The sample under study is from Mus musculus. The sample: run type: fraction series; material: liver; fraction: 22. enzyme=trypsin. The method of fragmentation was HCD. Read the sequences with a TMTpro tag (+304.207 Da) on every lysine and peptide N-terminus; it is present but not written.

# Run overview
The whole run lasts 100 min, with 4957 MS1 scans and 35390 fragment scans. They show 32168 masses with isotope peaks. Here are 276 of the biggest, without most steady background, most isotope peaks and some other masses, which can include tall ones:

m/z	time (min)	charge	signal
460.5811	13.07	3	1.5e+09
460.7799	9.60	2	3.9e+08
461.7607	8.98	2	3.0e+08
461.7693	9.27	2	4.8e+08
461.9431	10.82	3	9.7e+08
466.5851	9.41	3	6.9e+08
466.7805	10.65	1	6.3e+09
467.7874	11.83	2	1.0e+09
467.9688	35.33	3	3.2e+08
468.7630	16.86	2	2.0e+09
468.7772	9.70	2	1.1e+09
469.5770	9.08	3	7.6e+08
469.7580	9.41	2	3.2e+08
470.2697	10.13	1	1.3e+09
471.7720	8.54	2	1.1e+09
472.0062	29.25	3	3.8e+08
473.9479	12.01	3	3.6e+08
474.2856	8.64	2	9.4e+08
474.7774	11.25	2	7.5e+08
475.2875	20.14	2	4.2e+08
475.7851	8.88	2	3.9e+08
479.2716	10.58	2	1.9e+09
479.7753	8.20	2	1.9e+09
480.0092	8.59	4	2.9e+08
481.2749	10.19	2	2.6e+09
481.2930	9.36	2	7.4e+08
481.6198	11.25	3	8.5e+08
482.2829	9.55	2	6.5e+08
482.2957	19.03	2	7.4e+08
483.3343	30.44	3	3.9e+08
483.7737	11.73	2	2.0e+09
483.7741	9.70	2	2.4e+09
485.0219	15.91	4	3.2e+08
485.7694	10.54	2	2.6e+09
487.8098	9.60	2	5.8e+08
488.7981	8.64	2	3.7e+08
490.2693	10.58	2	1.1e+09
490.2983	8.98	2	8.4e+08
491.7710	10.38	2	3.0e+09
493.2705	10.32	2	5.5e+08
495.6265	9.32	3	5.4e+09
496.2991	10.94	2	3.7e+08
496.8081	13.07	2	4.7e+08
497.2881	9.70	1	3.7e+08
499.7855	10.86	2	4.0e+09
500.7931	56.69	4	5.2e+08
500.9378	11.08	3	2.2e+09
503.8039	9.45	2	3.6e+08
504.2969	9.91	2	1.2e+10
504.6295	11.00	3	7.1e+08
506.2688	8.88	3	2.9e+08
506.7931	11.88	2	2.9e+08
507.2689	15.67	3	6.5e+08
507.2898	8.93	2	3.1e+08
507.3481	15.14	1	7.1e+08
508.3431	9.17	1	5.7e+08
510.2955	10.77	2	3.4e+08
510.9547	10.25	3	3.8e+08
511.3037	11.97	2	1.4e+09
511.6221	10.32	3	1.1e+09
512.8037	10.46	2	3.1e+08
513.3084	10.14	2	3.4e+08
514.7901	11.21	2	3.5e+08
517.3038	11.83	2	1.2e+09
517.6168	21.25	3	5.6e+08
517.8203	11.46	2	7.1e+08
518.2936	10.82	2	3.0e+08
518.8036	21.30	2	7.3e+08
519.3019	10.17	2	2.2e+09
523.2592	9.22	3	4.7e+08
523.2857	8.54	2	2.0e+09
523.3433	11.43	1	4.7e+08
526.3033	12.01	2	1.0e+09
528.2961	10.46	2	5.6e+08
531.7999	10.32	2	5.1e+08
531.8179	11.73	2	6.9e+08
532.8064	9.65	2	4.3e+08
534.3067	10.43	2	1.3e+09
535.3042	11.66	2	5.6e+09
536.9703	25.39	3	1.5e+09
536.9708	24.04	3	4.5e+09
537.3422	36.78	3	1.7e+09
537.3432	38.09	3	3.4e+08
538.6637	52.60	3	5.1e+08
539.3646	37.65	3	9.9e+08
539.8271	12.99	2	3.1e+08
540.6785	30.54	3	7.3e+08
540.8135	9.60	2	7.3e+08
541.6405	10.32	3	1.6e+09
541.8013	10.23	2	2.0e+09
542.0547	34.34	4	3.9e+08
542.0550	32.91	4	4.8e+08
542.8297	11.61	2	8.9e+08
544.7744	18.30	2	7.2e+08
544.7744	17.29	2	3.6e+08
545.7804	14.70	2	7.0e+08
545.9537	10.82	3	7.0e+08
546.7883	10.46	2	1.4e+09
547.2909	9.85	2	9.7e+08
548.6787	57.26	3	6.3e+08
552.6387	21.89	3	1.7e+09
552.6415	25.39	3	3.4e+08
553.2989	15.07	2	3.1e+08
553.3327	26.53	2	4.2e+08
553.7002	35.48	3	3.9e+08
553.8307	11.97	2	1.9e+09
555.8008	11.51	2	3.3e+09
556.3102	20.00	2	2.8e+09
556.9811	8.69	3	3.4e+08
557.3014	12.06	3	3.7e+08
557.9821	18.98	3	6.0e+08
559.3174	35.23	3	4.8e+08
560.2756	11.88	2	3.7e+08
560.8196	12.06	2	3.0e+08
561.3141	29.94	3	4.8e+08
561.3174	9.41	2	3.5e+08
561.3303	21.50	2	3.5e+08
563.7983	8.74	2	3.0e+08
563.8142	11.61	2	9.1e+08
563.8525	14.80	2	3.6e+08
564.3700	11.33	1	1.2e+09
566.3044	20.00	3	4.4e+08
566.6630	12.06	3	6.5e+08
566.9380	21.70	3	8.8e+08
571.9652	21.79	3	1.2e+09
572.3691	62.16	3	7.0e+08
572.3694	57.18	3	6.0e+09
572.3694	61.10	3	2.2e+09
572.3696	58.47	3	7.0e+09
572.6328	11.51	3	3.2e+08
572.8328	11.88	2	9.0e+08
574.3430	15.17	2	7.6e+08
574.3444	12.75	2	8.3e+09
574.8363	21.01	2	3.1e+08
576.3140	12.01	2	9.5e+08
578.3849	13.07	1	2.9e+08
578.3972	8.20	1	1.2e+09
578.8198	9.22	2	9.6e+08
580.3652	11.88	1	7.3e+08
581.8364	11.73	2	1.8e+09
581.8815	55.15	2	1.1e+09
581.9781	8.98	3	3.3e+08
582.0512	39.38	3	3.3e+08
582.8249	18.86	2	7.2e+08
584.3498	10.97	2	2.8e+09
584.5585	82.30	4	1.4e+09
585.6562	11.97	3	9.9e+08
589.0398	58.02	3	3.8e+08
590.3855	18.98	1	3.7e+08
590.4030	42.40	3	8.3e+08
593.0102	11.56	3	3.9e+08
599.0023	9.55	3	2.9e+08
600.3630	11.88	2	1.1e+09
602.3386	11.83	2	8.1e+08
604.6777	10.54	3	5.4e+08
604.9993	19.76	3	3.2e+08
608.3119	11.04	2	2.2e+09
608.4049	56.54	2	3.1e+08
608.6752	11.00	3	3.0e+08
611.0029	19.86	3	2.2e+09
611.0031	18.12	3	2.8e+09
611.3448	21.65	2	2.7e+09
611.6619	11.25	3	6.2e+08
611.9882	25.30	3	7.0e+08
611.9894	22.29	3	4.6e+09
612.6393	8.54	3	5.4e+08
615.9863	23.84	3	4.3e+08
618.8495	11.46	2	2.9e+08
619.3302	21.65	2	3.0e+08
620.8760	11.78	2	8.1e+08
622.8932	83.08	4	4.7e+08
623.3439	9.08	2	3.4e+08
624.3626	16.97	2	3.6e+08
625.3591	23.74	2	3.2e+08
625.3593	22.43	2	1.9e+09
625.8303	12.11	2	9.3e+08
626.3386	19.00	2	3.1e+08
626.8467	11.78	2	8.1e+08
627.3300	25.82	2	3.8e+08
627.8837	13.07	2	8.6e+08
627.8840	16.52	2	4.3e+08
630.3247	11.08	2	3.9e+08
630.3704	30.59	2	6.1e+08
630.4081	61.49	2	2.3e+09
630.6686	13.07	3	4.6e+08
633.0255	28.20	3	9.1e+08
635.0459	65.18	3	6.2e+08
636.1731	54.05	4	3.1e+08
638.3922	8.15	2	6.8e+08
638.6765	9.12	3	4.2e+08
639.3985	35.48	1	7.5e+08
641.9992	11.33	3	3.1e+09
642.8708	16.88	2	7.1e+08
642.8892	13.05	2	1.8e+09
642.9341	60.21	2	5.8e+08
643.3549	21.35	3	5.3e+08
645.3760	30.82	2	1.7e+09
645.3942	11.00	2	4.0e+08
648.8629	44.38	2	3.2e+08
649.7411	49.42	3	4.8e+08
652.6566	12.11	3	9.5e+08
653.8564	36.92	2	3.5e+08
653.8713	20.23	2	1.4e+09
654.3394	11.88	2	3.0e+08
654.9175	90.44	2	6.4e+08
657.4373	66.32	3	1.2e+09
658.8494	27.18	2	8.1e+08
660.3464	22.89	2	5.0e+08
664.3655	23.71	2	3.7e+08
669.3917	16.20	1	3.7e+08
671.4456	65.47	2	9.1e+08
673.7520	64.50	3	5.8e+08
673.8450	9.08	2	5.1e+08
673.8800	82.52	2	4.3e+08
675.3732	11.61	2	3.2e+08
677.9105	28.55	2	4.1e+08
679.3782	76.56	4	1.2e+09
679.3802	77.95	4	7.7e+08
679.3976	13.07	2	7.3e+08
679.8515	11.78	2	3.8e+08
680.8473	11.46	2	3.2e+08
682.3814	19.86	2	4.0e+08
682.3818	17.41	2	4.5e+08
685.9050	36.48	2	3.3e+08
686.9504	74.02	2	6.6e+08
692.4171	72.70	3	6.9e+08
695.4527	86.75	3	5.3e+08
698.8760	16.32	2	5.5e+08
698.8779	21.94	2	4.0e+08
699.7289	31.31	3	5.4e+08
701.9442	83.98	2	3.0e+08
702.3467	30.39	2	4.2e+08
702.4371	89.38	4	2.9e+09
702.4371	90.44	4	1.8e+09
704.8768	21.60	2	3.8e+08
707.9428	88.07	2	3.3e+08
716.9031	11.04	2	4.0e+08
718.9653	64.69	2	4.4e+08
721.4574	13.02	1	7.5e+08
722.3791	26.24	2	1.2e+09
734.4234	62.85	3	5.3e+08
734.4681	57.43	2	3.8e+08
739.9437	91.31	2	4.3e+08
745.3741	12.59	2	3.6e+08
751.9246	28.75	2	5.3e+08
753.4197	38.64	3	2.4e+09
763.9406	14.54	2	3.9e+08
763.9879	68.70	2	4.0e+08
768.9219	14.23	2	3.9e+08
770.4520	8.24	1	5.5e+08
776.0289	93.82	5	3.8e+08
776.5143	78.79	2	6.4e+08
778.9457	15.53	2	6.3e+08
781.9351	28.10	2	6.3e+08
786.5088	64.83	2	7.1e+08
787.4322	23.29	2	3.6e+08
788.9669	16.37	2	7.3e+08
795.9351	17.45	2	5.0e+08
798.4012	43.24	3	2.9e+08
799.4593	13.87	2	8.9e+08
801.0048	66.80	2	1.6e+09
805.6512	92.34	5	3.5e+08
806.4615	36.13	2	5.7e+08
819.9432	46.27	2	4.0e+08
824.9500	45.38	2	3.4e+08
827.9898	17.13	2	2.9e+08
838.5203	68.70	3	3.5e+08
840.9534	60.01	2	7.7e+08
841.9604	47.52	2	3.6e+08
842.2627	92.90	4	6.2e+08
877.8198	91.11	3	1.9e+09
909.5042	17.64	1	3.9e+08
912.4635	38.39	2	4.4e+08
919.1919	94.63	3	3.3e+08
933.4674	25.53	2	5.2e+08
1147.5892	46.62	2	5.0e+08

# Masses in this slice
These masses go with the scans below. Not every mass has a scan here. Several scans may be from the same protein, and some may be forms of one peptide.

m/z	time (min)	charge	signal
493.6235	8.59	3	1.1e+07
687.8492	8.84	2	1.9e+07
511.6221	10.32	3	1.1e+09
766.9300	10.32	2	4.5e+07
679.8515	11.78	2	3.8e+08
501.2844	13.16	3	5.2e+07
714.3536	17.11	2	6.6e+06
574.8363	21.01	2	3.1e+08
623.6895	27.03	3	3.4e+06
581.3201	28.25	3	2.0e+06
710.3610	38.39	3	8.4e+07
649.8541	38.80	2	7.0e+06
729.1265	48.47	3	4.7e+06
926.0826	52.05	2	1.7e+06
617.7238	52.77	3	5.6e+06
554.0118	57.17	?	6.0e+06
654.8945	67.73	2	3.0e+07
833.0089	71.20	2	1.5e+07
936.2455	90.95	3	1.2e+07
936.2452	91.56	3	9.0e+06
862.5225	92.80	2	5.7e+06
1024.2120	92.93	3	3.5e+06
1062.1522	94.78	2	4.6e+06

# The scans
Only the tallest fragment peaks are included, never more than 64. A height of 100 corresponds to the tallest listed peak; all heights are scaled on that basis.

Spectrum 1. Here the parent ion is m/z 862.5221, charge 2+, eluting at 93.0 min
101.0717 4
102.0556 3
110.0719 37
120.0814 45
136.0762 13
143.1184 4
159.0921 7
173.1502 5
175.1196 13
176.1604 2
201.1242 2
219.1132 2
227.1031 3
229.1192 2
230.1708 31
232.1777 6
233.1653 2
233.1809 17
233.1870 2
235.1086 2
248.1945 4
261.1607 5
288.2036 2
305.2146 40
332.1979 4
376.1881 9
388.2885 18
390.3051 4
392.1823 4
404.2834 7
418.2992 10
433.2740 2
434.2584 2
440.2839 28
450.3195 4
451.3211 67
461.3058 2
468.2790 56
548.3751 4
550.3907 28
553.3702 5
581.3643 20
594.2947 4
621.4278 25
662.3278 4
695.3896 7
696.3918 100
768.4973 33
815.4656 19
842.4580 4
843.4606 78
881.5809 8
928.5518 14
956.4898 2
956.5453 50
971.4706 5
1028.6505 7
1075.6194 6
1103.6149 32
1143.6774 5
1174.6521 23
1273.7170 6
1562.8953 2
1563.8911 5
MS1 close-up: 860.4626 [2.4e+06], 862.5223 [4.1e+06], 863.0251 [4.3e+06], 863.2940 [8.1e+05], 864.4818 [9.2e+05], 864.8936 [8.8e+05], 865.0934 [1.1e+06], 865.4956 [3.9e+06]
Rank 1: YLDFIFAVK
ID confidence: very strong
Source protein: Lysosome-associated membrane glycoprotein 2 (Lamp2, P17047)
Assigned peaks: F immonium 120.08, Y immonium 136.08, LD-CO internal 201.12, FA internal 219.11, LD internal 229.12, FI-CO internal 233.17, FI internal 261.16, cleaved tag 305.21, IFA internal 332.20, LDF internal 376.19, a(1) 440.28, y(1) 451.32, b(1) 468.28, y(2) 550.39, a(2) 553.37, b(2) 581.36, y(3) 621.43, b(3) 696.39, y(4) 768.50, a(4) 815.47, b(4) 843.46, y(5) 881.58, a(5) 928.55, b(5) 956.55, y(6) 1028.65, a(6) 1075.62, b(6) 1103.61, y(7) 1143.68, b(7) 1174.65, b(8) 1273.72

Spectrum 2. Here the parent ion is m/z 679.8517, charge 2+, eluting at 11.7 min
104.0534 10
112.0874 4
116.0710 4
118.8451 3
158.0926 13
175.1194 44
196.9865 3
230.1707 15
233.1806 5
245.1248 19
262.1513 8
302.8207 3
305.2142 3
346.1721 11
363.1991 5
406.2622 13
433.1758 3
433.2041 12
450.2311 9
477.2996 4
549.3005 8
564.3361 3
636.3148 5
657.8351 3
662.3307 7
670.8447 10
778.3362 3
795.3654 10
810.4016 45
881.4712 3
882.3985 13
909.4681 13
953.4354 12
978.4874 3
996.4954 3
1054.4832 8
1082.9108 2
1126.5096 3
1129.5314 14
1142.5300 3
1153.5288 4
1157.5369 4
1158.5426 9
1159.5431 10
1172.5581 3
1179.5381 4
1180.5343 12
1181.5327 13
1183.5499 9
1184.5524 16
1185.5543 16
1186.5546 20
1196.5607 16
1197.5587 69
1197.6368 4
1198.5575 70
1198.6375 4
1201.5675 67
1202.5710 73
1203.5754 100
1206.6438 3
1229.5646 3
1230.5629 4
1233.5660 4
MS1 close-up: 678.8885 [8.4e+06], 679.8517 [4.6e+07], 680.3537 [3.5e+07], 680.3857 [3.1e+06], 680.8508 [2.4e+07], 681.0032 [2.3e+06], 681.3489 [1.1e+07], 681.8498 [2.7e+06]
Rank 1: TASDMVSTSR
ID confidence: very strong
Source protein: 26S proteasome non-ATPase regulatory subunit 12 (Psmd12, Q9D8W5)
Assigned peaks: M immonium 104.05, R-NH3 immonium 112.09, y(1)-NH3 158.09, y(1) 175.12, y(2)-NH3 245.12, y(2) 262.15, cleaved tag 305.21, y(3)-NH3 346.17, y(3) 363.20, b(1) 406.26, SDMV internal 433.18, y(4)-NH3 433.20, y(4) 450.23, b(2) 477.30, y(5) 549.30, b(3) 564.34, y(6)-H2O 662.33, precursor-H2O^2 670.84, y(7)-NH3 778.34, y(7) 795.37, b(5) 810.40, a(6) 881.47, y(8) 882.40, b(6) 909.47, y(9) 953.44, b(7)-H2O 978.49, b(7) 996.50

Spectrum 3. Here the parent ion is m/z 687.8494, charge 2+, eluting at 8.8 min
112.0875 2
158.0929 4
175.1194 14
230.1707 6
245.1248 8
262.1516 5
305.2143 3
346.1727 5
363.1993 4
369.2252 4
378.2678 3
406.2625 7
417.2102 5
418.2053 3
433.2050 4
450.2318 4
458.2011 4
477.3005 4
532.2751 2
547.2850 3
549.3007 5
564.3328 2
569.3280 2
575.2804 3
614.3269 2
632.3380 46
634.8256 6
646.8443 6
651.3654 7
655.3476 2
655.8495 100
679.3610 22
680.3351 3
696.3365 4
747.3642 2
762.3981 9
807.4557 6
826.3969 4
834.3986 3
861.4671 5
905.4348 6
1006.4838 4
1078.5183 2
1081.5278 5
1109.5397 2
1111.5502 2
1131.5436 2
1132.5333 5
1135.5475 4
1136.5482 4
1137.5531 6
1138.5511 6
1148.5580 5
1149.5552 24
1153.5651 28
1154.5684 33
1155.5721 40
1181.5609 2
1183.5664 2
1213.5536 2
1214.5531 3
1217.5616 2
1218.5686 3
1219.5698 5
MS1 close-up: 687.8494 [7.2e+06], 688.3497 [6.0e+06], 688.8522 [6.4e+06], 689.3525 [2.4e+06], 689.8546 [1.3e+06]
Against scan 2, this peptide measures about 16.00 Da heavier. Recurring here: that scan's b(1), b(2), b(3), y(1), y(2), y(3), y(4) and y(5). Shifted by that mass: scan 2's b(5) to 826.40.
Rank 1: TASDM(+15.99)VSTSR
ID confidence: very strong
Source protein: 26S proteasome non-ATPase regulatory subunit 12 (Psmd12, Q9D8W5)
Assigned peaks: R-NH3 immonium 112.09, y(1)-NH3 158.09, y(1) 175.12, y(2)-NH3 245.12, y(2) 262.15, cleaved tag 305.21, y(3)-NH3 346.17, y(3) 363.20, a(1) 378.27, b(1) 406.26, y(4)-NH3 433.21, y(4) 450.23, b(2) 477.30, y(5)-NH3 532.28, y(5) 549.30, b(3) 564.33, y(6)-CH4SO 632.34, a(4) 651.37, precursor-CH4SO^2 655.85, b(4) 679.36, y(6) 696.34, y(7)-CH4SO 747.36, b(5)-CH4SO 762.40, b(5) 826.40, y(8)-CH4SO 834.40, b(6)-CH4SO 861.47, y(9)-CH4SO 905.43

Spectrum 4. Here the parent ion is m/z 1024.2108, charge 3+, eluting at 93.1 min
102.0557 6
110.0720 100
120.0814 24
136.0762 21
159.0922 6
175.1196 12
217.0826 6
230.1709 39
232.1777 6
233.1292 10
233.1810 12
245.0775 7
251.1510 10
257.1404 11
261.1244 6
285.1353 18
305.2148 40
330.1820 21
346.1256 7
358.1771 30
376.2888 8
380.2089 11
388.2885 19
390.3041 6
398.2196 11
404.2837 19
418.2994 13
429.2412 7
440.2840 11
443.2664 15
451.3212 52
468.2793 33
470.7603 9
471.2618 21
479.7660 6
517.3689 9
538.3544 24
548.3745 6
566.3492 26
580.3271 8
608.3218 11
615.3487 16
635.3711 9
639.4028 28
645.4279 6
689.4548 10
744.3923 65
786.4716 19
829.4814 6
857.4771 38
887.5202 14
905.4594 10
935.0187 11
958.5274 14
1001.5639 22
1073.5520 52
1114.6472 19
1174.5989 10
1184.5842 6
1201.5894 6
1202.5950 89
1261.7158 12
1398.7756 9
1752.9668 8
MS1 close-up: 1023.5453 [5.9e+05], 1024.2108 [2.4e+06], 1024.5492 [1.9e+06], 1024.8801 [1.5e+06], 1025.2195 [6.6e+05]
Rank 1: YFEITDEPPYIHFLNTFTSK
ID confidence: very strong
Source protein: Coronin-1B (Coro1b, Q9WUM3)
Assigned peaks: E immonium 102.06, H immonium 110.07, F immonium 120.08, Y immonium 136.08, TD internal 217.08, PY-CO internal 233.13, DE internal 245.08, IH internal 251.15, HF-CO internal 257.14, PY internal 261.12, HF internal 285.14, cleaved tag 305.21, TDE internal 346.13, PPY internal 358.18, IHF internal 398.22, a(1) 440.28, y(1) 451.32, b(1) 468.28, PPYI internal 471.26, y(2) 538.35, PPYIH internal 608.32, b(2) 615.35, y(3) 639.40, b(3) 744.39, y(4) 786.47, a(4) 829.48, b(4) 857.48, y(5) 887.52, b(12)^2 905.46, y(13)^2 935.02, b(5) 958.53, y(6) 1001.56, b(6) 1073.55, y(7) 1114.65, a(7) 1174.60, b(7)-H2O 1184.58, b(7) 1202.60, y(8) 1261.72, y(9) 1398.78

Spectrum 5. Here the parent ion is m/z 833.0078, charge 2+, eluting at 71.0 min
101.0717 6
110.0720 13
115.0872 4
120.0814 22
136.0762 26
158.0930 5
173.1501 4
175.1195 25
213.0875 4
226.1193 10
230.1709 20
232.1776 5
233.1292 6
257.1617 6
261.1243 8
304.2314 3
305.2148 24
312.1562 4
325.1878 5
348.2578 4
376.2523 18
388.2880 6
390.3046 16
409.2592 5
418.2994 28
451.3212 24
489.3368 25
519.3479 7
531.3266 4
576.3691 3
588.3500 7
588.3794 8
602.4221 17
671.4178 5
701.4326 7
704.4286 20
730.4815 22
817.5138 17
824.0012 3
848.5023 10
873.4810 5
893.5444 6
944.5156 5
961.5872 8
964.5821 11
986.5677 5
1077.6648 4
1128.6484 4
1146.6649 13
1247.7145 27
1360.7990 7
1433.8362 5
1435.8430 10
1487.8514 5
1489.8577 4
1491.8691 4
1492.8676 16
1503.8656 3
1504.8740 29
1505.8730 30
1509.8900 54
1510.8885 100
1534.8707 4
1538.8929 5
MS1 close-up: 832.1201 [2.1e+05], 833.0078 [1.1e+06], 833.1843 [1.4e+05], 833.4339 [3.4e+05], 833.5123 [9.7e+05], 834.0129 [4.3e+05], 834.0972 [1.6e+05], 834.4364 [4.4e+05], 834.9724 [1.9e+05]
Rank 1: LTGQIFLGGSIVR
ID confidence: very strong
Source protein: Selenium-binding protein 2 (Selenbp2, Q63836)
Assigned peaks: Q immonium 101.07, F immonium 120.08, y(1)-NH3 158.09, y(1) 175.12, y(2)-NH3 257.16, cleaved tag 305.21, a(1) 390.30, b(1) 418.30, b(2) 519.35, y(5) 531.33, b(3) 576.37, y(6) 588.35, y(7) 701.43, b(4) 704.43, b(5) 817.51, precursor-H2O^2 824.00, y(8) 848.50, y(9) 961.59, b(6) 964.58, b(7) 1077.66, y(11)-H2O 1128.65, y(11) 1146.66, y(12) 1247.71

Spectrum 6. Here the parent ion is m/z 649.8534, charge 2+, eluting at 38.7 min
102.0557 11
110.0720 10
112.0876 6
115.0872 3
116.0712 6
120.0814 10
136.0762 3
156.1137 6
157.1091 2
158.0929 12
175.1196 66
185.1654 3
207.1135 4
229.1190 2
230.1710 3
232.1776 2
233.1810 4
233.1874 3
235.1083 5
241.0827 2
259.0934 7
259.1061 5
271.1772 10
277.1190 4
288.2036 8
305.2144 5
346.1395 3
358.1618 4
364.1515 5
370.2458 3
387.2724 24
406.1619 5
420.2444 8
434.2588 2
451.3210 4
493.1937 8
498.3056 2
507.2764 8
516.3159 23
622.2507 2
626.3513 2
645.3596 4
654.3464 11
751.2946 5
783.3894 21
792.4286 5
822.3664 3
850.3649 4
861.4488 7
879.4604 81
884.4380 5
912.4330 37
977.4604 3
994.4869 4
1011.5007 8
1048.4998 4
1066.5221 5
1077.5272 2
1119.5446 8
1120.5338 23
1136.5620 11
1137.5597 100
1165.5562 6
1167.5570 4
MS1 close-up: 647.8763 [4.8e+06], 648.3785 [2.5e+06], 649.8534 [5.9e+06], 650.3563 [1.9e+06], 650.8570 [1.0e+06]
Rank 1: DAYEEVIR
ID confidence: weak
Competing matches: DAYEEIVR [very weak]
The peaks leave doubt about the order of one residue pair.
Assigned peaks for the first candidate: E immonium 102.06, R-NH3 immonium 112.09, Y immonium 136.08, y(1)-H2O 157.11, y(1)-NH3 158.09, y(1) 175.12, AY-CO internal 207.11, EV internal 229.12, AY internal 235.11, EE-H2O internal 241.08, EE internal 259.09, y(2)-NH3 271.18, y(2) 288.20, cleaved tag 305.21, AYE-H2O internal 346.14, EEV internal 358.16, AYE internal 364.15, y(3)-NH3 370.25, y(3) 387.27, b(1) 420.24, AYEE internal 493.19, y(4)-H2O 498.31, y(4) 516.32, a(3) 626.35, y(5) 645.36, b(3) 654.35, b(4) 783.39, y(7)-H2O 861.45, y(7) 879.46, a(5) 884.44, b(5) 912.43, b(6) 1011.50

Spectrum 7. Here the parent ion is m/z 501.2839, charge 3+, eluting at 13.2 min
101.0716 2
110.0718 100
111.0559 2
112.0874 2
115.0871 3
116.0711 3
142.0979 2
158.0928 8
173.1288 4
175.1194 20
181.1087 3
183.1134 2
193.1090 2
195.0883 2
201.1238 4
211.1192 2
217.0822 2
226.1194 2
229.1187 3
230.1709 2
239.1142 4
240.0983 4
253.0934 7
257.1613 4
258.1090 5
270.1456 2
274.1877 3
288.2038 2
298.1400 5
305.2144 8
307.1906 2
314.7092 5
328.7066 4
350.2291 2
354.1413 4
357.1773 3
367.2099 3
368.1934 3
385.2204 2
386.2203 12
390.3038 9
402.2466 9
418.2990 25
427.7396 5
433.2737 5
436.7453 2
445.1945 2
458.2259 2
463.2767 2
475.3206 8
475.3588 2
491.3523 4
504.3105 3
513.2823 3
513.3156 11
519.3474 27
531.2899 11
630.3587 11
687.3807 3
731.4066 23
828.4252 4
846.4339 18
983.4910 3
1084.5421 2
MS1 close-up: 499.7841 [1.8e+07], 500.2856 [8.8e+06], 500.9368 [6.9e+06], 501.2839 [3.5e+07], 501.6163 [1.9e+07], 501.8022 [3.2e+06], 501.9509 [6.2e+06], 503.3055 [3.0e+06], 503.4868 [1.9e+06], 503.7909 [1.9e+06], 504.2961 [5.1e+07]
Rank 1: LTHDTVEQVR
ID confidence: very strong
Source protein: Molybdenum cofactor sulfurase (Mocos, Q14CH1)
Assigned peaks: Q immonium 101.07, H immonium 110.07, R-NH3 immonium 112.09, y(1)-NH3 158.09, TV-CO internal 173.13, y(1) 175.12, TV-H2O internal 183.11, TV internal 201.12, TH-CO internal 211.12, DT internal 217.08, VE internal 229.12, TH internal 239.11, EQ-H2O internal 240.10, HD internal 253.09, y(2)-NH3 257.16, EQ internal 258.11, y(2) 274.19, cleaved tag 305.21, b(3)^2 328.71, THD internal 354.14, VEQ internal 357.18, y(3)-NH3 385.22, b(4)^2 386.22, a(1) 390.30, y(3) 402.25, b(1) 418.30, b(5)-H2O^2 427.74, b(5)^2 436.75, DTVE internal 445.19, TVEQ internal 458.23, a(2) 491.35, y(4)-H2O 513.28, b(2) 519.35, y(4) 531.29, y(5) 630.36, y(6) 731.41, y(7)-H2O 828.43, y(7) 846.43, y(8) 983.49, y(9) 1084.54

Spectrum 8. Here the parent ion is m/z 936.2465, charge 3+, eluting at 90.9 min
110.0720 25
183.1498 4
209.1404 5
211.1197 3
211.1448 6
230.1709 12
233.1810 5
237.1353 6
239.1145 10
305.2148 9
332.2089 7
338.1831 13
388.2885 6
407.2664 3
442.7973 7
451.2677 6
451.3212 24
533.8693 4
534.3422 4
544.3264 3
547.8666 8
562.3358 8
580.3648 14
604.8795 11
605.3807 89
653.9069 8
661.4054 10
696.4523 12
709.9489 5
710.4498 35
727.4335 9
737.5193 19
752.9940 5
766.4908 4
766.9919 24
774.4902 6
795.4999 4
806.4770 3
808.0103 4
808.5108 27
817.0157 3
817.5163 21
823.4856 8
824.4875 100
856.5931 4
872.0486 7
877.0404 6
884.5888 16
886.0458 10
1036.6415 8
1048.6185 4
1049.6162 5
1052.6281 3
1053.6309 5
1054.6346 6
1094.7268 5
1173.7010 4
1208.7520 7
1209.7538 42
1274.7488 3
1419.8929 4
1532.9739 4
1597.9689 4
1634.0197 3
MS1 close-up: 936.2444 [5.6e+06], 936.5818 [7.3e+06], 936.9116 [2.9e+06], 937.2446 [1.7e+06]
Rank 1: KFPLDPLITHVLPFEK
ID confidence: very strong
Source protein: Alcohol dehydrogenase 1 (Adh1, P00329)
Assigned peaks: H immonium 110.07, PL-CO internal 183.15, HV-CO internal 209.14, TH-CO internal 211.12, PL internal 211.14, HV internal 237.14, TH internal 239.11, cleaved tag 305.21, THV internal 338.18, b(2)^2 442.80, ITHV internal 451.27, y(1) 451.32, b(4)^2 547.87, PLITH internal 562.34, y(2) 580.36, b(5)^2 605.38, b(6)^2 653.91, PLITHV internal 661.41, b(7)^2 710.45, y(3) 727.43, b(1) 737.52, b(8)^2 766.99, y(4)-H2O 806.48, b(9)-H2O^2 808.51, b(9)^2 817.52, y(4) 824.49, a(2) 856.59, b(10)-H2O^2 877.04, b(2) 884.59, b(10)^2 886.05, y(6) 1036.64, b(4) 1094.73, y(7) 1173.70, b(5) 1209.75, y(8) 1274.75, b(7) 1419.89, b(8) 1532.97, y(11) 1597.97, b(9) 1634.02

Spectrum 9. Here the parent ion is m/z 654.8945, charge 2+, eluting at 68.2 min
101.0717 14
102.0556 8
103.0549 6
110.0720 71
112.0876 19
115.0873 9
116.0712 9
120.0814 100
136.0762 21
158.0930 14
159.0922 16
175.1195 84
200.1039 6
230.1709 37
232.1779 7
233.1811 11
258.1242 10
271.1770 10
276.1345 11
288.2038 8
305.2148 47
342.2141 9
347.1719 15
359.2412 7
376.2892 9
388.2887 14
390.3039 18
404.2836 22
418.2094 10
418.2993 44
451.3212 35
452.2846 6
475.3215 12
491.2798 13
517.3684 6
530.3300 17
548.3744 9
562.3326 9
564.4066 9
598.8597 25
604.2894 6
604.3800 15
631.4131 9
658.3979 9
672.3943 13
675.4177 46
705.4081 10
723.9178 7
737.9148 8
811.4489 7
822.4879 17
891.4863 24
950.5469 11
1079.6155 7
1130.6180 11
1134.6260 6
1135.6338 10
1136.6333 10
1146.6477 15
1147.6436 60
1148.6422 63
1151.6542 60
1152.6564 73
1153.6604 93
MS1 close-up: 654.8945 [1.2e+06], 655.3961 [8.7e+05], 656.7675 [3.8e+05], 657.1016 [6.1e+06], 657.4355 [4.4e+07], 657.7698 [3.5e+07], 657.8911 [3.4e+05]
Rank 1: LWAFQALR
ID confidence: very strong
Source protein: GDH/6PGL endoplasmic bifunctional protein (H6pd, Q8CFX1)
Assigned peaks: Q immonium 101.07, R-NH3 immonium 112.09, F immonium 120.08, y(1)-NH3 158.09, W immonium 159.09, y(1) 175.12, y(2)-NH3 271.18, y(2) 288.20, cleaved tag 305.21, y(3)-NH3 342.21, AFQ internal 347.17, y(3) 359.24, a(1) 390.30, AFQA internal 418.21, b(1) 418.30, b(2) 604.38, b(3) 675.42, y(6) 705.41, b(4) 822.49, y(7) 891.49, b(5) 950.55

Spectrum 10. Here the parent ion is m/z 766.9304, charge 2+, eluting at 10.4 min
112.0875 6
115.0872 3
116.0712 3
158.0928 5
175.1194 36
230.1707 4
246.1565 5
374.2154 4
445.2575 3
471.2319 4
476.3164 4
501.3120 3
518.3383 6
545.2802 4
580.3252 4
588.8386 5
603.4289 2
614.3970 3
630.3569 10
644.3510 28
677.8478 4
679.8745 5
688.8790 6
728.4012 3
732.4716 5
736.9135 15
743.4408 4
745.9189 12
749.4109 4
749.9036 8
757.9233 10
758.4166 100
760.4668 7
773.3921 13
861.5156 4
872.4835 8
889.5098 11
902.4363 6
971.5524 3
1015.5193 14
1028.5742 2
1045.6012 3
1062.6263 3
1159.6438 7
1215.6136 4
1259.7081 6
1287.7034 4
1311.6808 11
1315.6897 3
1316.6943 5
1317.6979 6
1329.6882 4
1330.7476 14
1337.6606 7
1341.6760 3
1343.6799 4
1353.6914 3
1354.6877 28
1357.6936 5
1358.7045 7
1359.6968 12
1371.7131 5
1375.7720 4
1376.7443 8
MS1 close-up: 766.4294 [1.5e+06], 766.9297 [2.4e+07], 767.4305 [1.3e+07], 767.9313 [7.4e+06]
Rank 1: GRLEEVGNQAR
ID confidence: very strong
Source protein: Apolipoprotein E (Apoe, P08226)
Assigned peaks: R-NH3 immonium 112.09, y(1)-NH3 158.09, y(1) 175.12, y(2) 246.16, y(3) 374.22, b(5)^2 445.26, y(4)-NH3 471.23, b(2)-NH3 501.31, b(2) 518.34, y(5) 545.28, b(8)^2 580.33, a(3) 603.43, b(3)-NH3 614.40, y(6) 644.35, b(10)^2 679.87, a(4) 732.47, b(4)-NH3 743.44, precursor-H2O^2 757.92, precursor-NH3^2 758.42, b(4) 760.47, y(7) 773.39, a(5) 861.52, b(5)-NH3 872.48, b(5) 889.51, y(8) 902.44, b(6)-NH3 971.55, y(9) 1015.52, b(7)-NH3 1028.57, b(7) 1045.60, b(8) 1159.64, a(9) 1259.71, b(9) 1287.70

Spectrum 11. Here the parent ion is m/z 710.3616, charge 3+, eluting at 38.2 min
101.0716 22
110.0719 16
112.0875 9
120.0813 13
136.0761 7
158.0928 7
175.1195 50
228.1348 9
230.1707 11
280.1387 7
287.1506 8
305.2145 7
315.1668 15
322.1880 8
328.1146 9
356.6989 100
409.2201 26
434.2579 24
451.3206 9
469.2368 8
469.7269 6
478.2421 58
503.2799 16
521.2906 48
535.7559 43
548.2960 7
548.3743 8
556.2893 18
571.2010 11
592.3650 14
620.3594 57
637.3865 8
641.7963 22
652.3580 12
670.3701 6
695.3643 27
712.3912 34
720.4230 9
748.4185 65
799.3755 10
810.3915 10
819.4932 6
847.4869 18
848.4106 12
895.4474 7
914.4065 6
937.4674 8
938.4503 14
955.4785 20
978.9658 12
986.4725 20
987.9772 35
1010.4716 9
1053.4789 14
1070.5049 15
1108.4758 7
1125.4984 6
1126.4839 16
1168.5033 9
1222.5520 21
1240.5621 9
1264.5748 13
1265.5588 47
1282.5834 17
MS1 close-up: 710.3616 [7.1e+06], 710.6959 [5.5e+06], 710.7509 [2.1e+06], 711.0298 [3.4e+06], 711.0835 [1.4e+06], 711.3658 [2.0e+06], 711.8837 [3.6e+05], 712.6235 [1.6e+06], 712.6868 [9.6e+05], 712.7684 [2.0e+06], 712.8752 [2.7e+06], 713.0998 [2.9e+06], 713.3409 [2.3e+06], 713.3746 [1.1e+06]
Rank 1: ESVQVPDDQDFRSFR
ID confidence: very strong
Source protein: START domain-containing protein 10 (Stard10, Q9JMD3)
Assigned peaks: Q immonium 101.07, R-NH3 immonium 112.09, F immonium 120.08, y(1)-NH3 158.09, y(1) 175.12, VQ internal 228.13, cleaved tag 305.21, SVQ internal 315.17, y(2) 322.19, PDD internal 328.11, y(5)^2 356.70, y(3) 409.22, b(1) 434.26, y(7)-H2O^2 469.24, y(7)-NH3^2 469.73, y(7)^2 478.24, b(2)-H2O 503.28, b(2) 521.29, y(8)^2 535.76, y(4)-NH3 548.30, PDDQD internal 571.20, a(3) 592.37, b(3) 620.36, y(10)^2 641.80, y(5)-NH3 695.36, y(5) 712.39, a(4) 720.42, b(4) 748.42, y(6)-NH3 810.39, a(5) 819.49, b(5) 847.49, y(14)^2 848.41, b(13)-H2O^2 895.45, y(7)-H2O 937.47, y(7)-NH3 938.45, y(7) 955.48, y(8)-NH3 1053.48, y(8) 1070.50, y(9)-NH3 1168.50, y(10)-H2O 1264.57, y(10)-NH3 1265.56, y(10) 1282.58

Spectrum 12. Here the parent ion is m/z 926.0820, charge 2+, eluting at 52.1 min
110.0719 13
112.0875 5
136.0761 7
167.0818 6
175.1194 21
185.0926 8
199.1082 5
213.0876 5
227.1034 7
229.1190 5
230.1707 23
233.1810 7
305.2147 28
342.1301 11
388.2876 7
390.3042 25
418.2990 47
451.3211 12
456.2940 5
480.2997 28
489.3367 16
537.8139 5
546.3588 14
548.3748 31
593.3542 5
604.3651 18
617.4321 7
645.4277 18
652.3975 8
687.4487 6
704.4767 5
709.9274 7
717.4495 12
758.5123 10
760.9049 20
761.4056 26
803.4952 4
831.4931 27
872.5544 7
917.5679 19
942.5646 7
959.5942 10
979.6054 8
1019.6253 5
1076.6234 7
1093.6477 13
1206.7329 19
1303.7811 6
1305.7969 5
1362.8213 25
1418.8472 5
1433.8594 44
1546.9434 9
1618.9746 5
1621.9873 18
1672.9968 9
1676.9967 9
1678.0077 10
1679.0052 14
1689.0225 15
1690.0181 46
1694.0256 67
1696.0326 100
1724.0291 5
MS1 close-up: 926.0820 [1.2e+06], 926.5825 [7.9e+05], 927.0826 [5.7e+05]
Rank 1: LAGVINFQRPK
ID confidence: very strong
Source protein: 26S proteasome non-ATPase regulatory subunit 12 (Psmd12, Q9D8W5)
Assigned peaks: R-NH3 immonium 112.09, cleaved tag 305.21, a(1) 390.30, b(1) 418.30, y(1) 451.32, b(2) 489.34, b(3) 546.36, y(2) 548.37, a(4) 617.43, b(4) 645.43, b(9)^2 652.40, y(3)-NH3 687.45, y(3) 704.48, b(5) 758.51, b(6) 872.55, precursor-NH3^2 917.57, y(5) 979.61, b(7) 1019.63, y(6)-NH3 1076.62, y(6) 1093.65, y(7) 1206.73, b(9) 1303.78, y(8) 1305.80, y(9) 1362.82, y(10) 1433.86

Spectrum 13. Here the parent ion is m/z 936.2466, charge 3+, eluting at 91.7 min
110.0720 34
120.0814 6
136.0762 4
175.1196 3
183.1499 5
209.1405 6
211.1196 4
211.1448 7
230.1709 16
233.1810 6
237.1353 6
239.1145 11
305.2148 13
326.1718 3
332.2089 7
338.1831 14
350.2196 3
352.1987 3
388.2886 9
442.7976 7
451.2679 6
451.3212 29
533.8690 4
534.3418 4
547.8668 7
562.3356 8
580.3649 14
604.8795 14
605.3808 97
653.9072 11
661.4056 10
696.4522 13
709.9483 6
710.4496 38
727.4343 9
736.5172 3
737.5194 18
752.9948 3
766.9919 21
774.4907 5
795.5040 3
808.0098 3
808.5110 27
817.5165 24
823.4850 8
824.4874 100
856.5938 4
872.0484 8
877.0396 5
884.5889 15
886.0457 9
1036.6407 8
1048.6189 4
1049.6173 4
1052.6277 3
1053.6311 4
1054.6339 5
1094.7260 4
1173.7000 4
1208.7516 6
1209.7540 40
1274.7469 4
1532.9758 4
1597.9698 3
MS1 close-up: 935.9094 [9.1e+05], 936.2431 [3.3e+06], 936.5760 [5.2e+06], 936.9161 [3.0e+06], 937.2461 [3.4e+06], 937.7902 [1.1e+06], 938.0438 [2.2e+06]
The same precursor as scan 8. Recurring here: that scan's y(1), y(2), y(3), y(4), y(6), y(7), y(8) and y(11).
Rank 1: KFPLDPLITHVLPFEK
ID confidence: very strong
Source protein: Alcohol dehydrogenase 1 (Adh1, P00329)
Assigned peaks: H immonium 110.07, F immonium 120.08, PL-CO internal 183.15, HV-CO internal 209.14, TH-CO internal 211.12, PL internal 211.14, HV internal 237.14, TH internal 239.11, cleaved tag 305.21, PLD internal 326.17, THV internal 338.18, HVL internal 350.22, ITH internal 352.20, b(2)^2 442.80, ITHV internal 451.27, y(1) 451.32, b(4)^2 547.87, PLITH internal 562.34, y(2) 580.36, b(5)^2 605.38, b(6)^2 653.91, PLITHV internal 661.41, b(7)^2 710.45, y(3) 727.43, b(1) 737.52, b(8)^2 766.99, b(9)-H2O^2 808.51, b(9)^2 817.52, y(4) 824.49, a(2) 856.59, b(10)-H2O^2 877.04, b(2) 884.59, b(10)^2 886.05, y(6) 1036.64, b(4) 1094.73, y(7) 1173.70, b(5) 1209.75, y(8) 1274.75, b(8) 1532.98, y(11) 1597.97

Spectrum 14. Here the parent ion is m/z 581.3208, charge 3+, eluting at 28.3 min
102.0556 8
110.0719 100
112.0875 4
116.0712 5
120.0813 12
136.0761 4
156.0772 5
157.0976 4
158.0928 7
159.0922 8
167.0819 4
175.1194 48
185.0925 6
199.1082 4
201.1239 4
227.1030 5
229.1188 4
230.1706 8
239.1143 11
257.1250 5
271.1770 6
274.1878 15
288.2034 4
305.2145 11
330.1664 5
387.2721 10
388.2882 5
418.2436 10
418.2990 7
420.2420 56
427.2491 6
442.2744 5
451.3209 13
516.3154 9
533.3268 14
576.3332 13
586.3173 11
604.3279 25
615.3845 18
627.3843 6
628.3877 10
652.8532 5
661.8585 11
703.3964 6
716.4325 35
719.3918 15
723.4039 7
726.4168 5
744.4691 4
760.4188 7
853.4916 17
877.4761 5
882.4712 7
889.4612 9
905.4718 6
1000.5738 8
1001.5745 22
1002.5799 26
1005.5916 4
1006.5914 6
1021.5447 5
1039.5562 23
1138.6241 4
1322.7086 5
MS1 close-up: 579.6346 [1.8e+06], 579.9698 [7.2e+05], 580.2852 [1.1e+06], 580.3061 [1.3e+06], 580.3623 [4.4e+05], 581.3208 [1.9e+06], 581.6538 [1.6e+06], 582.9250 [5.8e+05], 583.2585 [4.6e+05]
Rank 1: DPSVGEHTVEVLR
ID confidence: very strong
Source protein: Alpha-methylacyl-CoA racemase (Amacr, O09174)
Assigned peaks: E immonium 102.06, H immonium 110.07, R-NH3 immonium 112.09, VG internal 157.10, y(1)-NH3 158.09, PS-H2O internal 167.08, y(1) 175.12, PS internal 185.09, TV internal 201.12, VE internal 229.12, HT internal 239.11, y(2)-NH3 271.18, y(2) 288.20, cleaved tag 305.21, TVE internal 330.17, y(3) 387.27, y(7)-H2O^2 418.24, b(1) 420.24, y(7)^2 427.25, y(4) 516.32, a(3) 576.33, b(3)-H2O 586.32, b(3) 604.33, y(5) 615.38, y(12)-H2O^2 652.85, y(12)^2 661.86, b(4) 703.40, y(6) 716.43, b(5) 760.42, y(7) 853.49, b(6) 889.46, y(9)-H2O 1021.54, y(9) 1039.56, y(10) 1138.62, y(12) 1322.71

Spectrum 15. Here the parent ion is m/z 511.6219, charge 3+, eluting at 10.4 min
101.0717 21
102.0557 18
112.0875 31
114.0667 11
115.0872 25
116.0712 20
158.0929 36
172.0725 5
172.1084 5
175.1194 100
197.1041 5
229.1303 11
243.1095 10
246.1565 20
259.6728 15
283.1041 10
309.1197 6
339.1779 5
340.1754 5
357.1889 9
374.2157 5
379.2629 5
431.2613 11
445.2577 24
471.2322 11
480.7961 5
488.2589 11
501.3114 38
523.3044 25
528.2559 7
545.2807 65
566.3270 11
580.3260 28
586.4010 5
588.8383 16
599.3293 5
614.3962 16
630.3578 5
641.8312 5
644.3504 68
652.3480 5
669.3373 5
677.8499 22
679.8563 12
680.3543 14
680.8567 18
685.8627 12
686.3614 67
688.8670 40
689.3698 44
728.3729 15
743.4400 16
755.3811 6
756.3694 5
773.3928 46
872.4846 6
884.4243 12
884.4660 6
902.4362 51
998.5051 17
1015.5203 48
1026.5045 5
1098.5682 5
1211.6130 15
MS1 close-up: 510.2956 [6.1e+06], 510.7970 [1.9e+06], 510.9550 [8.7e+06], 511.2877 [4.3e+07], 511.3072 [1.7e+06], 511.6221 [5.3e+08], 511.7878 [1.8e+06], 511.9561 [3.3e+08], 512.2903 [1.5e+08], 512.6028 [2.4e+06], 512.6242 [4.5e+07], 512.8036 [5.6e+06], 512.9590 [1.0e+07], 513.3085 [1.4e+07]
The same neutral mass as scan 10, in a different charge state and at about the same time. Shared peaks include that scan's y(1), y(2), y(3), y(5), y(6), y(7), y(8) and y(9).
Rank 1: GRLEEVGNQAR
ID confidence: very strong
Source protein: Apolipoprotein E (Apoe, P08226)
Assigned peaks: Q immonium 101.07, E immonium 102.06, R-NH3 immonium 112.09, y(1)-NH3 158.09, GN internal 172.07, y(1) 175.12, y(2)-NH3 229.13, NQ internal 243.11, y(2) 246.16, b(2)^2 259.67, y(9)^3 339.18, y(3)-NH3 357.19, y(3) 374.22, b(5)^2 445.26, y(4)-NH3 471.23, y(4) 488.26, b(2)-NH3 501.31, b(7)^2 523.30, y(5)-NH3 528.26, y(5) 545.28, b(8)^2 580.33, b(3)-NH3 614.40, y(6) 644.35, b(4)-NH3 743.44, y(7)-H2O 755.38, y(7)-NH3 756.37, y(7) 773.39, b(5)-NH3 872.48, y(8)-H2O 884.42, y(8) 902.44, y(9) 1015.52

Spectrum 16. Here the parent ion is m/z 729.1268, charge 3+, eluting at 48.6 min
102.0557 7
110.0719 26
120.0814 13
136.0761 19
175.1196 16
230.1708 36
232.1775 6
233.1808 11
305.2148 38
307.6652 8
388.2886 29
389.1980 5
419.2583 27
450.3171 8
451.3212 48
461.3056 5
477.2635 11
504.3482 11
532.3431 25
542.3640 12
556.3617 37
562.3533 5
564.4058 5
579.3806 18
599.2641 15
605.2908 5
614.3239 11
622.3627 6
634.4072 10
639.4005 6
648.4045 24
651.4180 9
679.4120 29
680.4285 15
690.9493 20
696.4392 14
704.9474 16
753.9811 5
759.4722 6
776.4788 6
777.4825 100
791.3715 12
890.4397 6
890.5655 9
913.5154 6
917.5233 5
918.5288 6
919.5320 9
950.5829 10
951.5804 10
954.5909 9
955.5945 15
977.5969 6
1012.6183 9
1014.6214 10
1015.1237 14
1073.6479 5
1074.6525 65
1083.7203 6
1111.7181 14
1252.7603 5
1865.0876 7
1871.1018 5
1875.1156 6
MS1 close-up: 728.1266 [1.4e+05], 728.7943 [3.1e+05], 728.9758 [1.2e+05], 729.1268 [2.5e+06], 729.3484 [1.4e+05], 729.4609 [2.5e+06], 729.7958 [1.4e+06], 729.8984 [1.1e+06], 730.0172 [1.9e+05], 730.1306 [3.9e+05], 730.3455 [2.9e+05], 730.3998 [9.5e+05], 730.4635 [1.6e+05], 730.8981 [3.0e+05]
Rank 1: NLFKPSLPTQK
ID confidence: very strong
Source protein: GDH/6PGL endoplasmic bifunctional protein (H6pd, Q8CFX1)
Assigned peaks: F immonium 120.08, cleaved tag 305.21, b(1) 419.26, y(1) 451.32, a(2) 504.35, b(2) 532.34, b(4)^2 556.36, y(2)-NH3 562.35, y(2) 579.38, b(6)-H2O^2 639.40, b(6)^2 648.40, a(3) 651.42, b(3) 679.41, y(3) 680.43, b(7)-NH3^2 696.44, b(7)^2 704.95, y(8)^2 753.98, y(4)-H2O 759.47, y(4) 777.48, y(5) 890.57, y(6) 977.60, y(7) 1074.65, a(4) 1083.72, b(4) 1111.72

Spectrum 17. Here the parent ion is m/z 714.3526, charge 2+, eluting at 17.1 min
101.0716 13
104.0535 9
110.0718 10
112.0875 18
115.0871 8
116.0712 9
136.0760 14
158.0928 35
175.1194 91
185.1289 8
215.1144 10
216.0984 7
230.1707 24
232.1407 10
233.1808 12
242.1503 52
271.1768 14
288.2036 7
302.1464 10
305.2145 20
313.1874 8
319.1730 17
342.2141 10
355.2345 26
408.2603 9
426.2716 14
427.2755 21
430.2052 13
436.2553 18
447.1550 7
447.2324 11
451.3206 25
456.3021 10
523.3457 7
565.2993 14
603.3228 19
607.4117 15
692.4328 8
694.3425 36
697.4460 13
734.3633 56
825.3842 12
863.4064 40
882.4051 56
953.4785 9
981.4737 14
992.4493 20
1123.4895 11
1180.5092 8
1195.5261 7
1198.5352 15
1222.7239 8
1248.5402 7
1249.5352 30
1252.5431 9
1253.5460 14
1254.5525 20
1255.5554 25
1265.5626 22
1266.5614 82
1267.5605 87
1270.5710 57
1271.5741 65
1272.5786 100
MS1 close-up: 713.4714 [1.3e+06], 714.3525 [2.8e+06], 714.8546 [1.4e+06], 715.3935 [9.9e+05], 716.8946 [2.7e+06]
Rank 1: MEEMGVQSGR
ID confidence: very strong
Source protein: Protein CASC3 (Casc3, Q8K3W3)
Assigned peaks: Q immonium 101.07, M immonium 104.05, R-NH3 immonium 112.09, y(1)-NH3 158.09, y(1) 175.12, y(2)-NH3 215.11, y(2) 232.14, y(3)-NH3 302.15, cleaved tag 305.21, y(3) 319.17, a(1) 408.26, y(4)-NH3 430.21, b(1) 436.26, EEMG internal 447.16, y(4) 447.23, b(2) 565.30, y(6) 603.32, b(3) 694.34, y(7) 734.36, b(4) 825.38, y(8) 863.41, b(5) 882.41, a(6) 953.48, b(6) 981.47, y(9) 992.45

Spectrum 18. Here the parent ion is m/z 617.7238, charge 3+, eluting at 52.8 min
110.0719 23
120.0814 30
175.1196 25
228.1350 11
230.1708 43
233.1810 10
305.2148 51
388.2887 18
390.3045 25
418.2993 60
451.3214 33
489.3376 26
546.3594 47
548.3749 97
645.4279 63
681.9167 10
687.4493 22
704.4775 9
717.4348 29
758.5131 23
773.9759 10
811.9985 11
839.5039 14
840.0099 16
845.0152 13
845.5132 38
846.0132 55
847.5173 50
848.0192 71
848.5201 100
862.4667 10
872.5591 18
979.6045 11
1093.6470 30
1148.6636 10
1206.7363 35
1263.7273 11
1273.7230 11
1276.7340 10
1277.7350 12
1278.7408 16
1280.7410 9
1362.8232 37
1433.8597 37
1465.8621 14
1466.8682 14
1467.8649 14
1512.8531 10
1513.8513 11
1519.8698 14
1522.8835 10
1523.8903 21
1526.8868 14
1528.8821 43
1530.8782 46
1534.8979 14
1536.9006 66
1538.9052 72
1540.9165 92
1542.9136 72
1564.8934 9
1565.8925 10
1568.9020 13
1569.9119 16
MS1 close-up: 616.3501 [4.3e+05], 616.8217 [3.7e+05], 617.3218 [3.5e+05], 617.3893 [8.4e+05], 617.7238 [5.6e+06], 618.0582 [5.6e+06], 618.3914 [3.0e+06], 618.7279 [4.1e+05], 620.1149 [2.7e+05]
The same neutral mass as scan 12, at another charge. Recurring here: scan 12's y(1), y(2), y(3), y(5), y(6), y(7), y(9) and y(10).
Rank 1: LAGVINFQRPK
ID confidence: very strong
Source protein: 26S proteasome non-ATPase regulatory subunit 12 (Psmd12, Q9D8W5)
Assigned peaks: F immonium 120.08, AGV internal 228.14, cleaved tag 305.21, a(1) 390.30, b(1) 418.30, y(1) 451.32, b(2) 489.34, b(3) 546.36, y(2) 548.37, b(4) 645.43, y(9)^2 681.92, y(3)-NH3 687.45, y(3) 704.48, y(10)^2 717.43, b(5) 758.51, b(6) 872.56, y(5) 979.60, y(6) 1093.65, y(7) 1206.74, y(9) 1362.82, y(10) 1433.86

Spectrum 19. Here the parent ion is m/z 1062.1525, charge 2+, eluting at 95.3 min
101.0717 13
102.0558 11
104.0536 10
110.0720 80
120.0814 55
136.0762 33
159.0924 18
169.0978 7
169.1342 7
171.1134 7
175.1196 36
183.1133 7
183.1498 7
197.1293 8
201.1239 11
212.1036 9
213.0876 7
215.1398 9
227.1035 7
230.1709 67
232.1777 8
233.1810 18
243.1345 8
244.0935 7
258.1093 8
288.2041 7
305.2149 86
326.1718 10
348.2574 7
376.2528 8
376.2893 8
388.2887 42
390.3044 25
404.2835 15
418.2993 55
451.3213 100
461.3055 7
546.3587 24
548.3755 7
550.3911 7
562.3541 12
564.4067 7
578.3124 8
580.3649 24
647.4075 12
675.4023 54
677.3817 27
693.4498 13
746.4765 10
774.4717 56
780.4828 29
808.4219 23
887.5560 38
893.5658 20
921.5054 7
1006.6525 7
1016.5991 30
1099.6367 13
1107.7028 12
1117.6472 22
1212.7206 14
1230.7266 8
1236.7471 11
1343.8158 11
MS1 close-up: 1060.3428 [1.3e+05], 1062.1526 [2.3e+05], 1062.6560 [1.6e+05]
Rank 1: LQEVIETLLSLEK
ID confidence: very strong
Source protein: 26S proteasome non-ATPase regulatory subunit 12 (Psmd12, Q9D8W5)
Assigned peaks: Q immonium 101.07, E immonium 102.06, LS-H2O internal 183.11, TL-H2O internal 197.13, LS internal 201.12, TL internal 215.14, IE internal 243.13, QE internal 258.11, cleaved tag 305.21, a(1) 390.30, b(1) 418.30, y(1) 451.32, b(2) 546.36, y(2)-H2O 562.35, y(2) 580.36, a(3) 647.41, b(3) 675.40, y(3) 693.45, a(4) 746.48, b(4) 774.47, y(4) 780.48, b(5) 887.56, y(5) 893.57, y(6) 1006.65, b(6) 1016.60, b(7)-H2O 1099.64, y(7) 1107.70, b(7) 1117.65, b(8)-H2O 1212.72, b(8) 1230.73, y(8) 1236.75, b(9) 1343.82

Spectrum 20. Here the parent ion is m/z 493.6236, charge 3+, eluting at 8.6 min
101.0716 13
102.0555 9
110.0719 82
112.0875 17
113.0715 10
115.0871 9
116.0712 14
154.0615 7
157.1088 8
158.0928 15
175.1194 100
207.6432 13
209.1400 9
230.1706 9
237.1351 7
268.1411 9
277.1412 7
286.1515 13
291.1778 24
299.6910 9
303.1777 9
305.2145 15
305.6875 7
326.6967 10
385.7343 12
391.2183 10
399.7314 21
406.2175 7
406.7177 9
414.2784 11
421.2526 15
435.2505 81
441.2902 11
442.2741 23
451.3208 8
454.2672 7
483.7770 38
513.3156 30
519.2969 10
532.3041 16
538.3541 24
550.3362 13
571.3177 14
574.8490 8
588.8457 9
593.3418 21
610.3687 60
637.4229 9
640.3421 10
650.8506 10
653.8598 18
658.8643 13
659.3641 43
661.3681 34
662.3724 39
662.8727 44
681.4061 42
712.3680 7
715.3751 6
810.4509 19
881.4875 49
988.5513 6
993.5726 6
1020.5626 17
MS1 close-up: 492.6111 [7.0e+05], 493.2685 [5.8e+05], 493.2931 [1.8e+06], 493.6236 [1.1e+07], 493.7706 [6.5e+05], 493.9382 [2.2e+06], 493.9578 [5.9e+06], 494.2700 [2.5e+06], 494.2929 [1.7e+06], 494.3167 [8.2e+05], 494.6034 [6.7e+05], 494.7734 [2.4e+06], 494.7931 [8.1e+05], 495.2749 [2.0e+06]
Rank 1: HRAEAPPLQR
ID confidence: very strong
Source protein: Interferon-inducible double-stranded RNA-dependent protein kinase activator A (Prkra, Q9WTX2)
Assigned peaks: Q immonium 101.07, E immonium 102.06, H immonium 110.07, R-NH3 immonium 112.09, y(1)-H2O 157.11, y(1)-NH3 158.09, y(1) 175.12, y(2)-NH3 286.15, b(2)-NH3^2 291.18, b(2)^2 299.69, y(2) 303.18, cleaved tag 305.21, y(5)^2 305.69, b(3)-NH3^2 326.70, b(4)-NH3^2 391.22, b(4)^2 399.73, a(1) 414.28, b(5)^2 435.25, b(1) 442.27, b(6)^2 483.78, y(4) 513.32, y(9)^2 519.30, b(7)^2 532.30, b(8)^2 588.85, y(5)-NH3 593.34, y(5) 610.37, y(6) 681.41, y(7) 810.45, y(8) 881.49, y(9)-NH3 1020.56

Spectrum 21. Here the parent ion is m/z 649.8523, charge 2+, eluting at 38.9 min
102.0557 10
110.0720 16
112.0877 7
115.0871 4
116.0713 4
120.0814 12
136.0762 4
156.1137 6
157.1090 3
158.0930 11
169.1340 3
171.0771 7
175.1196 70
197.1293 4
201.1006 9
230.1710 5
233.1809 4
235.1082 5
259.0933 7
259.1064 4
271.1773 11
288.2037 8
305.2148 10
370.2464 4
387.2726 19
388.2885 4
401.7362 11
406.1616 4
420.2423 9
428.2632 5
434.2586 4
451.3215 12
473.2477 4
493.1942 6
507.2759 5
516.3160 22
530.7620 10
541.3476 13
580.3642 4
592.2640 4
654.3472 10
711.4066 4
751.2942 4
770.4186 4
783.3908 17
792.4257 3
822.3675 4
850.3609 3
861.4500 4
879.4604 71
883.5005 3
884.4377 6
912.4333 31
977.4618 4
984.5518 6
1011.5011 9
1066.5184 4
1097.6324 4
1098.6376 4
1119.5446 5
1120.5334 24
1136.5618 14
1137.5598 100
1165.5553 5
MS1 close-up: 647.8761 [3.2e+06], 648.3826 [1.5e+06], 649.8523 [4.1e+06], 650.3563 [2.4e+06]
Rank 1: DAYEEVIR
ID confidence: weak
Competing matches: DAYEEIVR [very weak]
The peaks leave doubt about the order of one residue pair.
Assigned peaks for the first candidate: E immonium 102.06, R-NH3 immonium 112.09, Y immonium 136.08, y(1)-H2O 157.11, y(1)-NH3 158.09, y(1) 175.12, AY internal 235.11, EE internal 259.09, y(2)-NH3 271.18, y(2) 288.20, cleaved tag 305.21, y(3)-NH3 370.25, y(3) 387.27, b(1) 420.24, AYEE internal 493.19, y(4) 516.32, b(3) 654.35, b(4) 783.39, y(7)-H2O 861.45, y(7) 879.46, a(5) 884.44, b(5) 912.43, b(6) 1011.50

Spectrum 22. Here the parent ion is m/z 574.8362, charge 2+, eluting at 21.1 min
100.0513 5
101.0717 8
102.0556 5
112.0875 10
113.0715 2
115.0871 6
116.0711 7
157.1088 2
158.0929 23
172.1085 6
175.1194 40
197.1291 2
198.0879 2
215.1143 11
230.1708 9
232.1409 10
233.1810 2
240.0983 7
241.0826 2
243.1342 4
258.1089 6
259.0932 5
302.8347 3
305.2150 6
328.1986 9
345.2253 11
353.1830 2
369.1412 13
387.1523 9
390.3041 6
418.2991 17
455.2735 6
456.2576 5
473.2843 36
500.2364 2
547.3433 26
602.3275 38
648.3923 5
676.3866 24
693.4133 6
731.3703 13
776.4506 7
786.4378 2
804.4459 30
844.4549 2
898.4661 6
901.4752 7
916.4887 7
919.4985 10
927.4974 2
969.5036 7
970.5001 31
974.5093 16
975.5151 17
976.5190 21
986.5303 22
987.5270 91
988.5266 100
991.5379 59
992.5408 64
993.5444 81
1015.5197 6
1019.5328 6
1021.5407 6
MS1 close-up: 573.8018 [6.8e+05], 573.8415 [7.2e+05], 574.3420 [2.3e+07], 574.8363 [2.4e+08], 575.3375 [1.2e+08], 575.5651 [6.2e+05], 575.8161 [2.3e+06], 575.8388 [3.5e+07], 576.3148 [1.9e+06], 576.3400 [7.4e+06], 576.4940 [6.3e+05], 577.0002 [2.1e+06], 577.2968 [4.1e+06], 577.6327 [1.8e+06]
Rank 1: LEEQLGR
ID confidence: very strong
Source protein: Coronin-1B (Coro1b, Q9WUM3)
Assigned peaks: Q immonium 101.07, E immonium 102.06, R-NH3 immonium 112.09, y(1)-H2O 157.11, y(1)-NH3 158.09, y(1) 175.12, y(2)-NH3 215.11, y(2) 232.14, cleaved tag 305.22, y(3)-NH3 328.20, y(3) 345.23, EEQ-H2O internal 369.14, EEQ internal 387.15, a(1) 390.30, b(1) 418.30, y(4)-H2O 455.27, y(4)-NH3 456.26, y(4) 473.28, EEQL internal 500.24, b(2) 547.34, y(5) 602.33, a(3) 648.39, b(3) 676.39, y(6) 731.37, a(4) 776.45, b(4)-H2O 786.44, b(4) 804.45

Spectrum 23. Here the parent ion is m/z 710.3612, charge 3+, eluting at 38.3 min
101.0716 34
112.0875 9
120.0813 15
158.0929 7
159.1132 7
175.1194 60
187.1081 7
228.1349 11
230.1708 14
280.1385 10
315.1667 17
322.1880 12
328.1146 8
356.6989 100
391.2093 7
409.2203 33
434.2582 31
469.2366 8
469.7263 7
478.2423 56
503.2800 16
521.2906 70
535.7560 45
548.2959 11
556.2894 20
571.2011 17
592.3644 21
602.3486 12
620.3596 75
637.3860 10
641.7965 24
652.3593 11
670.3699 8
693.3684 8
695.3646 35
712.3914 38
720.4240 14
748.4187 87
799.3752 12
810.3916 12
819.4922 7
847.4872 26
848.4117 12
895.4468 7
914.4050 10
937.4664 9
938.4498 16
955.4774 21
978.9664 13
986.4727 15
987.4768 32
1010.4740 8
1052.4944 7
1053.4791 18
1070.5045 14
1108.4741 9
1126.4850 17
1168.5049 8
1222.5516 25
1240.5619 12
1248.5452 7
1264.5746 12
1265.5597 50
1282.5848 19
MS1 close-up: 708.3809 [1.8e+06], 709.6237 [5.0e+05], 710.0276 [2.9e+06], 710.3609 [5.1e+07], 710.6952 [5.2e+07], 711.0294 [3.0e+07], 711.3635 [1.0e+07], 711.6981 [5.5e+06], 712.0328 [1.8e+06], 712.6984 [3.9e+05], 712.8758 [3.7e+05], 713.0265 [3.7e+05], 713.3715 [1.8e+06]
The same precursor as scan 11 and at about the same time. Shared peaks include scan 11's y(5)^2, y(7), y(7)^2, y(8), y(8)^2, y(10), y(10)^2 and y(14)^2.
Rank 1: ESVQVPDDQDFRSFR
ID confidence: very strong
Source protein: START domain-containing protein 10 (Stard10, Q9JMD3)
Assigned peaks: Q immonium 101.07, R-NH3 immonium 112.09, F immonium 120.08, y(1)-NH3 158.09, SV-CO internal 159.11, y(1) 175.12, SV internal 187.11, VQ internal 228.13, SVQ internal 315.17, y(2) 322.19, PDD internal 328.11, y(5)^2 356.70, y(3)-H2O 391.21, y(3) 409.22, b(1) 434.26, y(7)-H2O^2 469.24, y(7)-NH3^2 469.73, y(7)^2 478.24, b(2)-H2O 503.28, b(2) 521.29, y(8)^2 535.76, y(4)-NH3 548.30, PDDQD internal 571.20, a(3) 592.36, b(3)-H2O 602.35, b(3) 620.36, y(10)^2 641.80, y(5)-NH3 695.36, y(5) 712.39, a(4) 720.42, b(4) 748.42, y(6)-NH3 810.39, a(5) 819.49, b(5) 847.49, y(14)^2 848.41, b(13)-H2O^2 895.45, y(7)-H2O 937.47, y(7)-NH3 938.45, y(7) 955.48, y(8)-H2O 1052.49, y(8)-NH3 1053.48, y(8) 1070.50, y(9)-NH3 1168.50, y(10)-H2O 1264.57, y(10)-NH3 1265.56, y(10) 1282.58

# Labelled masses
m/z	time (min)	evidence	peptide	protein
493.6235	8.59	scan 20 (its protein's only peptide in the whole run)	HRAEAPPLQR	Prkra (rests on one peptide)
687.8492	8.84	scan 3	TASDM(+15.99)VSTSR	Psmd12
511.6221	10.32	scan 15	GRLEEVGNQAR	Apoe
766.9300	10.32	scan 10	GRLEEVGNQAR	Apoe
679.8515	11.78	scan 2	TASDMVSTSR	Psmd12
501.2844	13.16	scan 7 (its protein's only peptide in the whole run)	LTHDTVEQVR	Mocos (rests on one peptide)
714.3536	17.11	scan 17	MEEMGVQSGR	Casc3
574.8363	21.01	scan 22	LEEQLGR	Coro1b
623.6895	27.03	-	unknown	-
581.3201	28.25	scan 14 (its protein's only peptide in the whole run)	DPSVGEHTVEVLR	Amacr (rests on one peptide)
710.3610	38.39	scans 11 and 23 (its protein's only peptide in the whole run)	ESVQVPDDQDFRSFR	Stard10 (rests on one peptide)
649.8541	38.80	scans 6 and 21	DAYEEVIR (uncertain)	-
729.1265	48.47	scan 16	NLFKPSLPTQK	H6pd
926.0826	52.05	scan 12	LAGVINFQRPK	Psmd12
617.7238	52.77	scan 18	LAGVINFQRPK	Psmd12
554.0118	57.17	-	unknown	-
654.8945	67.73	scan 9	LWAFQALR	H6pd
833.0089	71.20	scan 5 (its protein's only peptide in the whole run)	LTGQIFLGGSIVR	Selenbp2 (rests on one peptide)
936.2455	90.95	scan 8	KFPLDPLITHVLPFEK	Adh1
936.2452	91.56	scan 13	KFPLDPLITHVLPFEK	Adh1
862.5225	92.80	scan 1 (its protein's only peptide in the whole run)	YLDFIFAVK	Lamp2 (rests on one peptide)
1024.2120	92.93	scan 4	YFEITDEPPYIHFLNTFTSK	Coro1b
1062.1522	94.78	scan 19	LQEVIETLLSLEK	Psmd12

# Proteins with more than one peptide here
- Scans 2, 3, 12, 18 and 19: 3 peptides of 26S proteasome non-ATPase regulatory subunit 12 (Psmd12, Q9D8W5). These scans cover residues 40-52, 56-65 and 409-419 of its 456 residues.
- Scans 4 and 22: 2 peptides of Coronin-1B (Coro1b, Q9WUM3). These scans cover residues 294-313 and 472-478 of its 484 residues.
- Scans 9 and 16: 2 peptides of GDH/6PGL endoplasmic bifunctional protein (H6pd, Q8CFX1). These scans cover residues 291-298 and 414-424 of its 789 residues.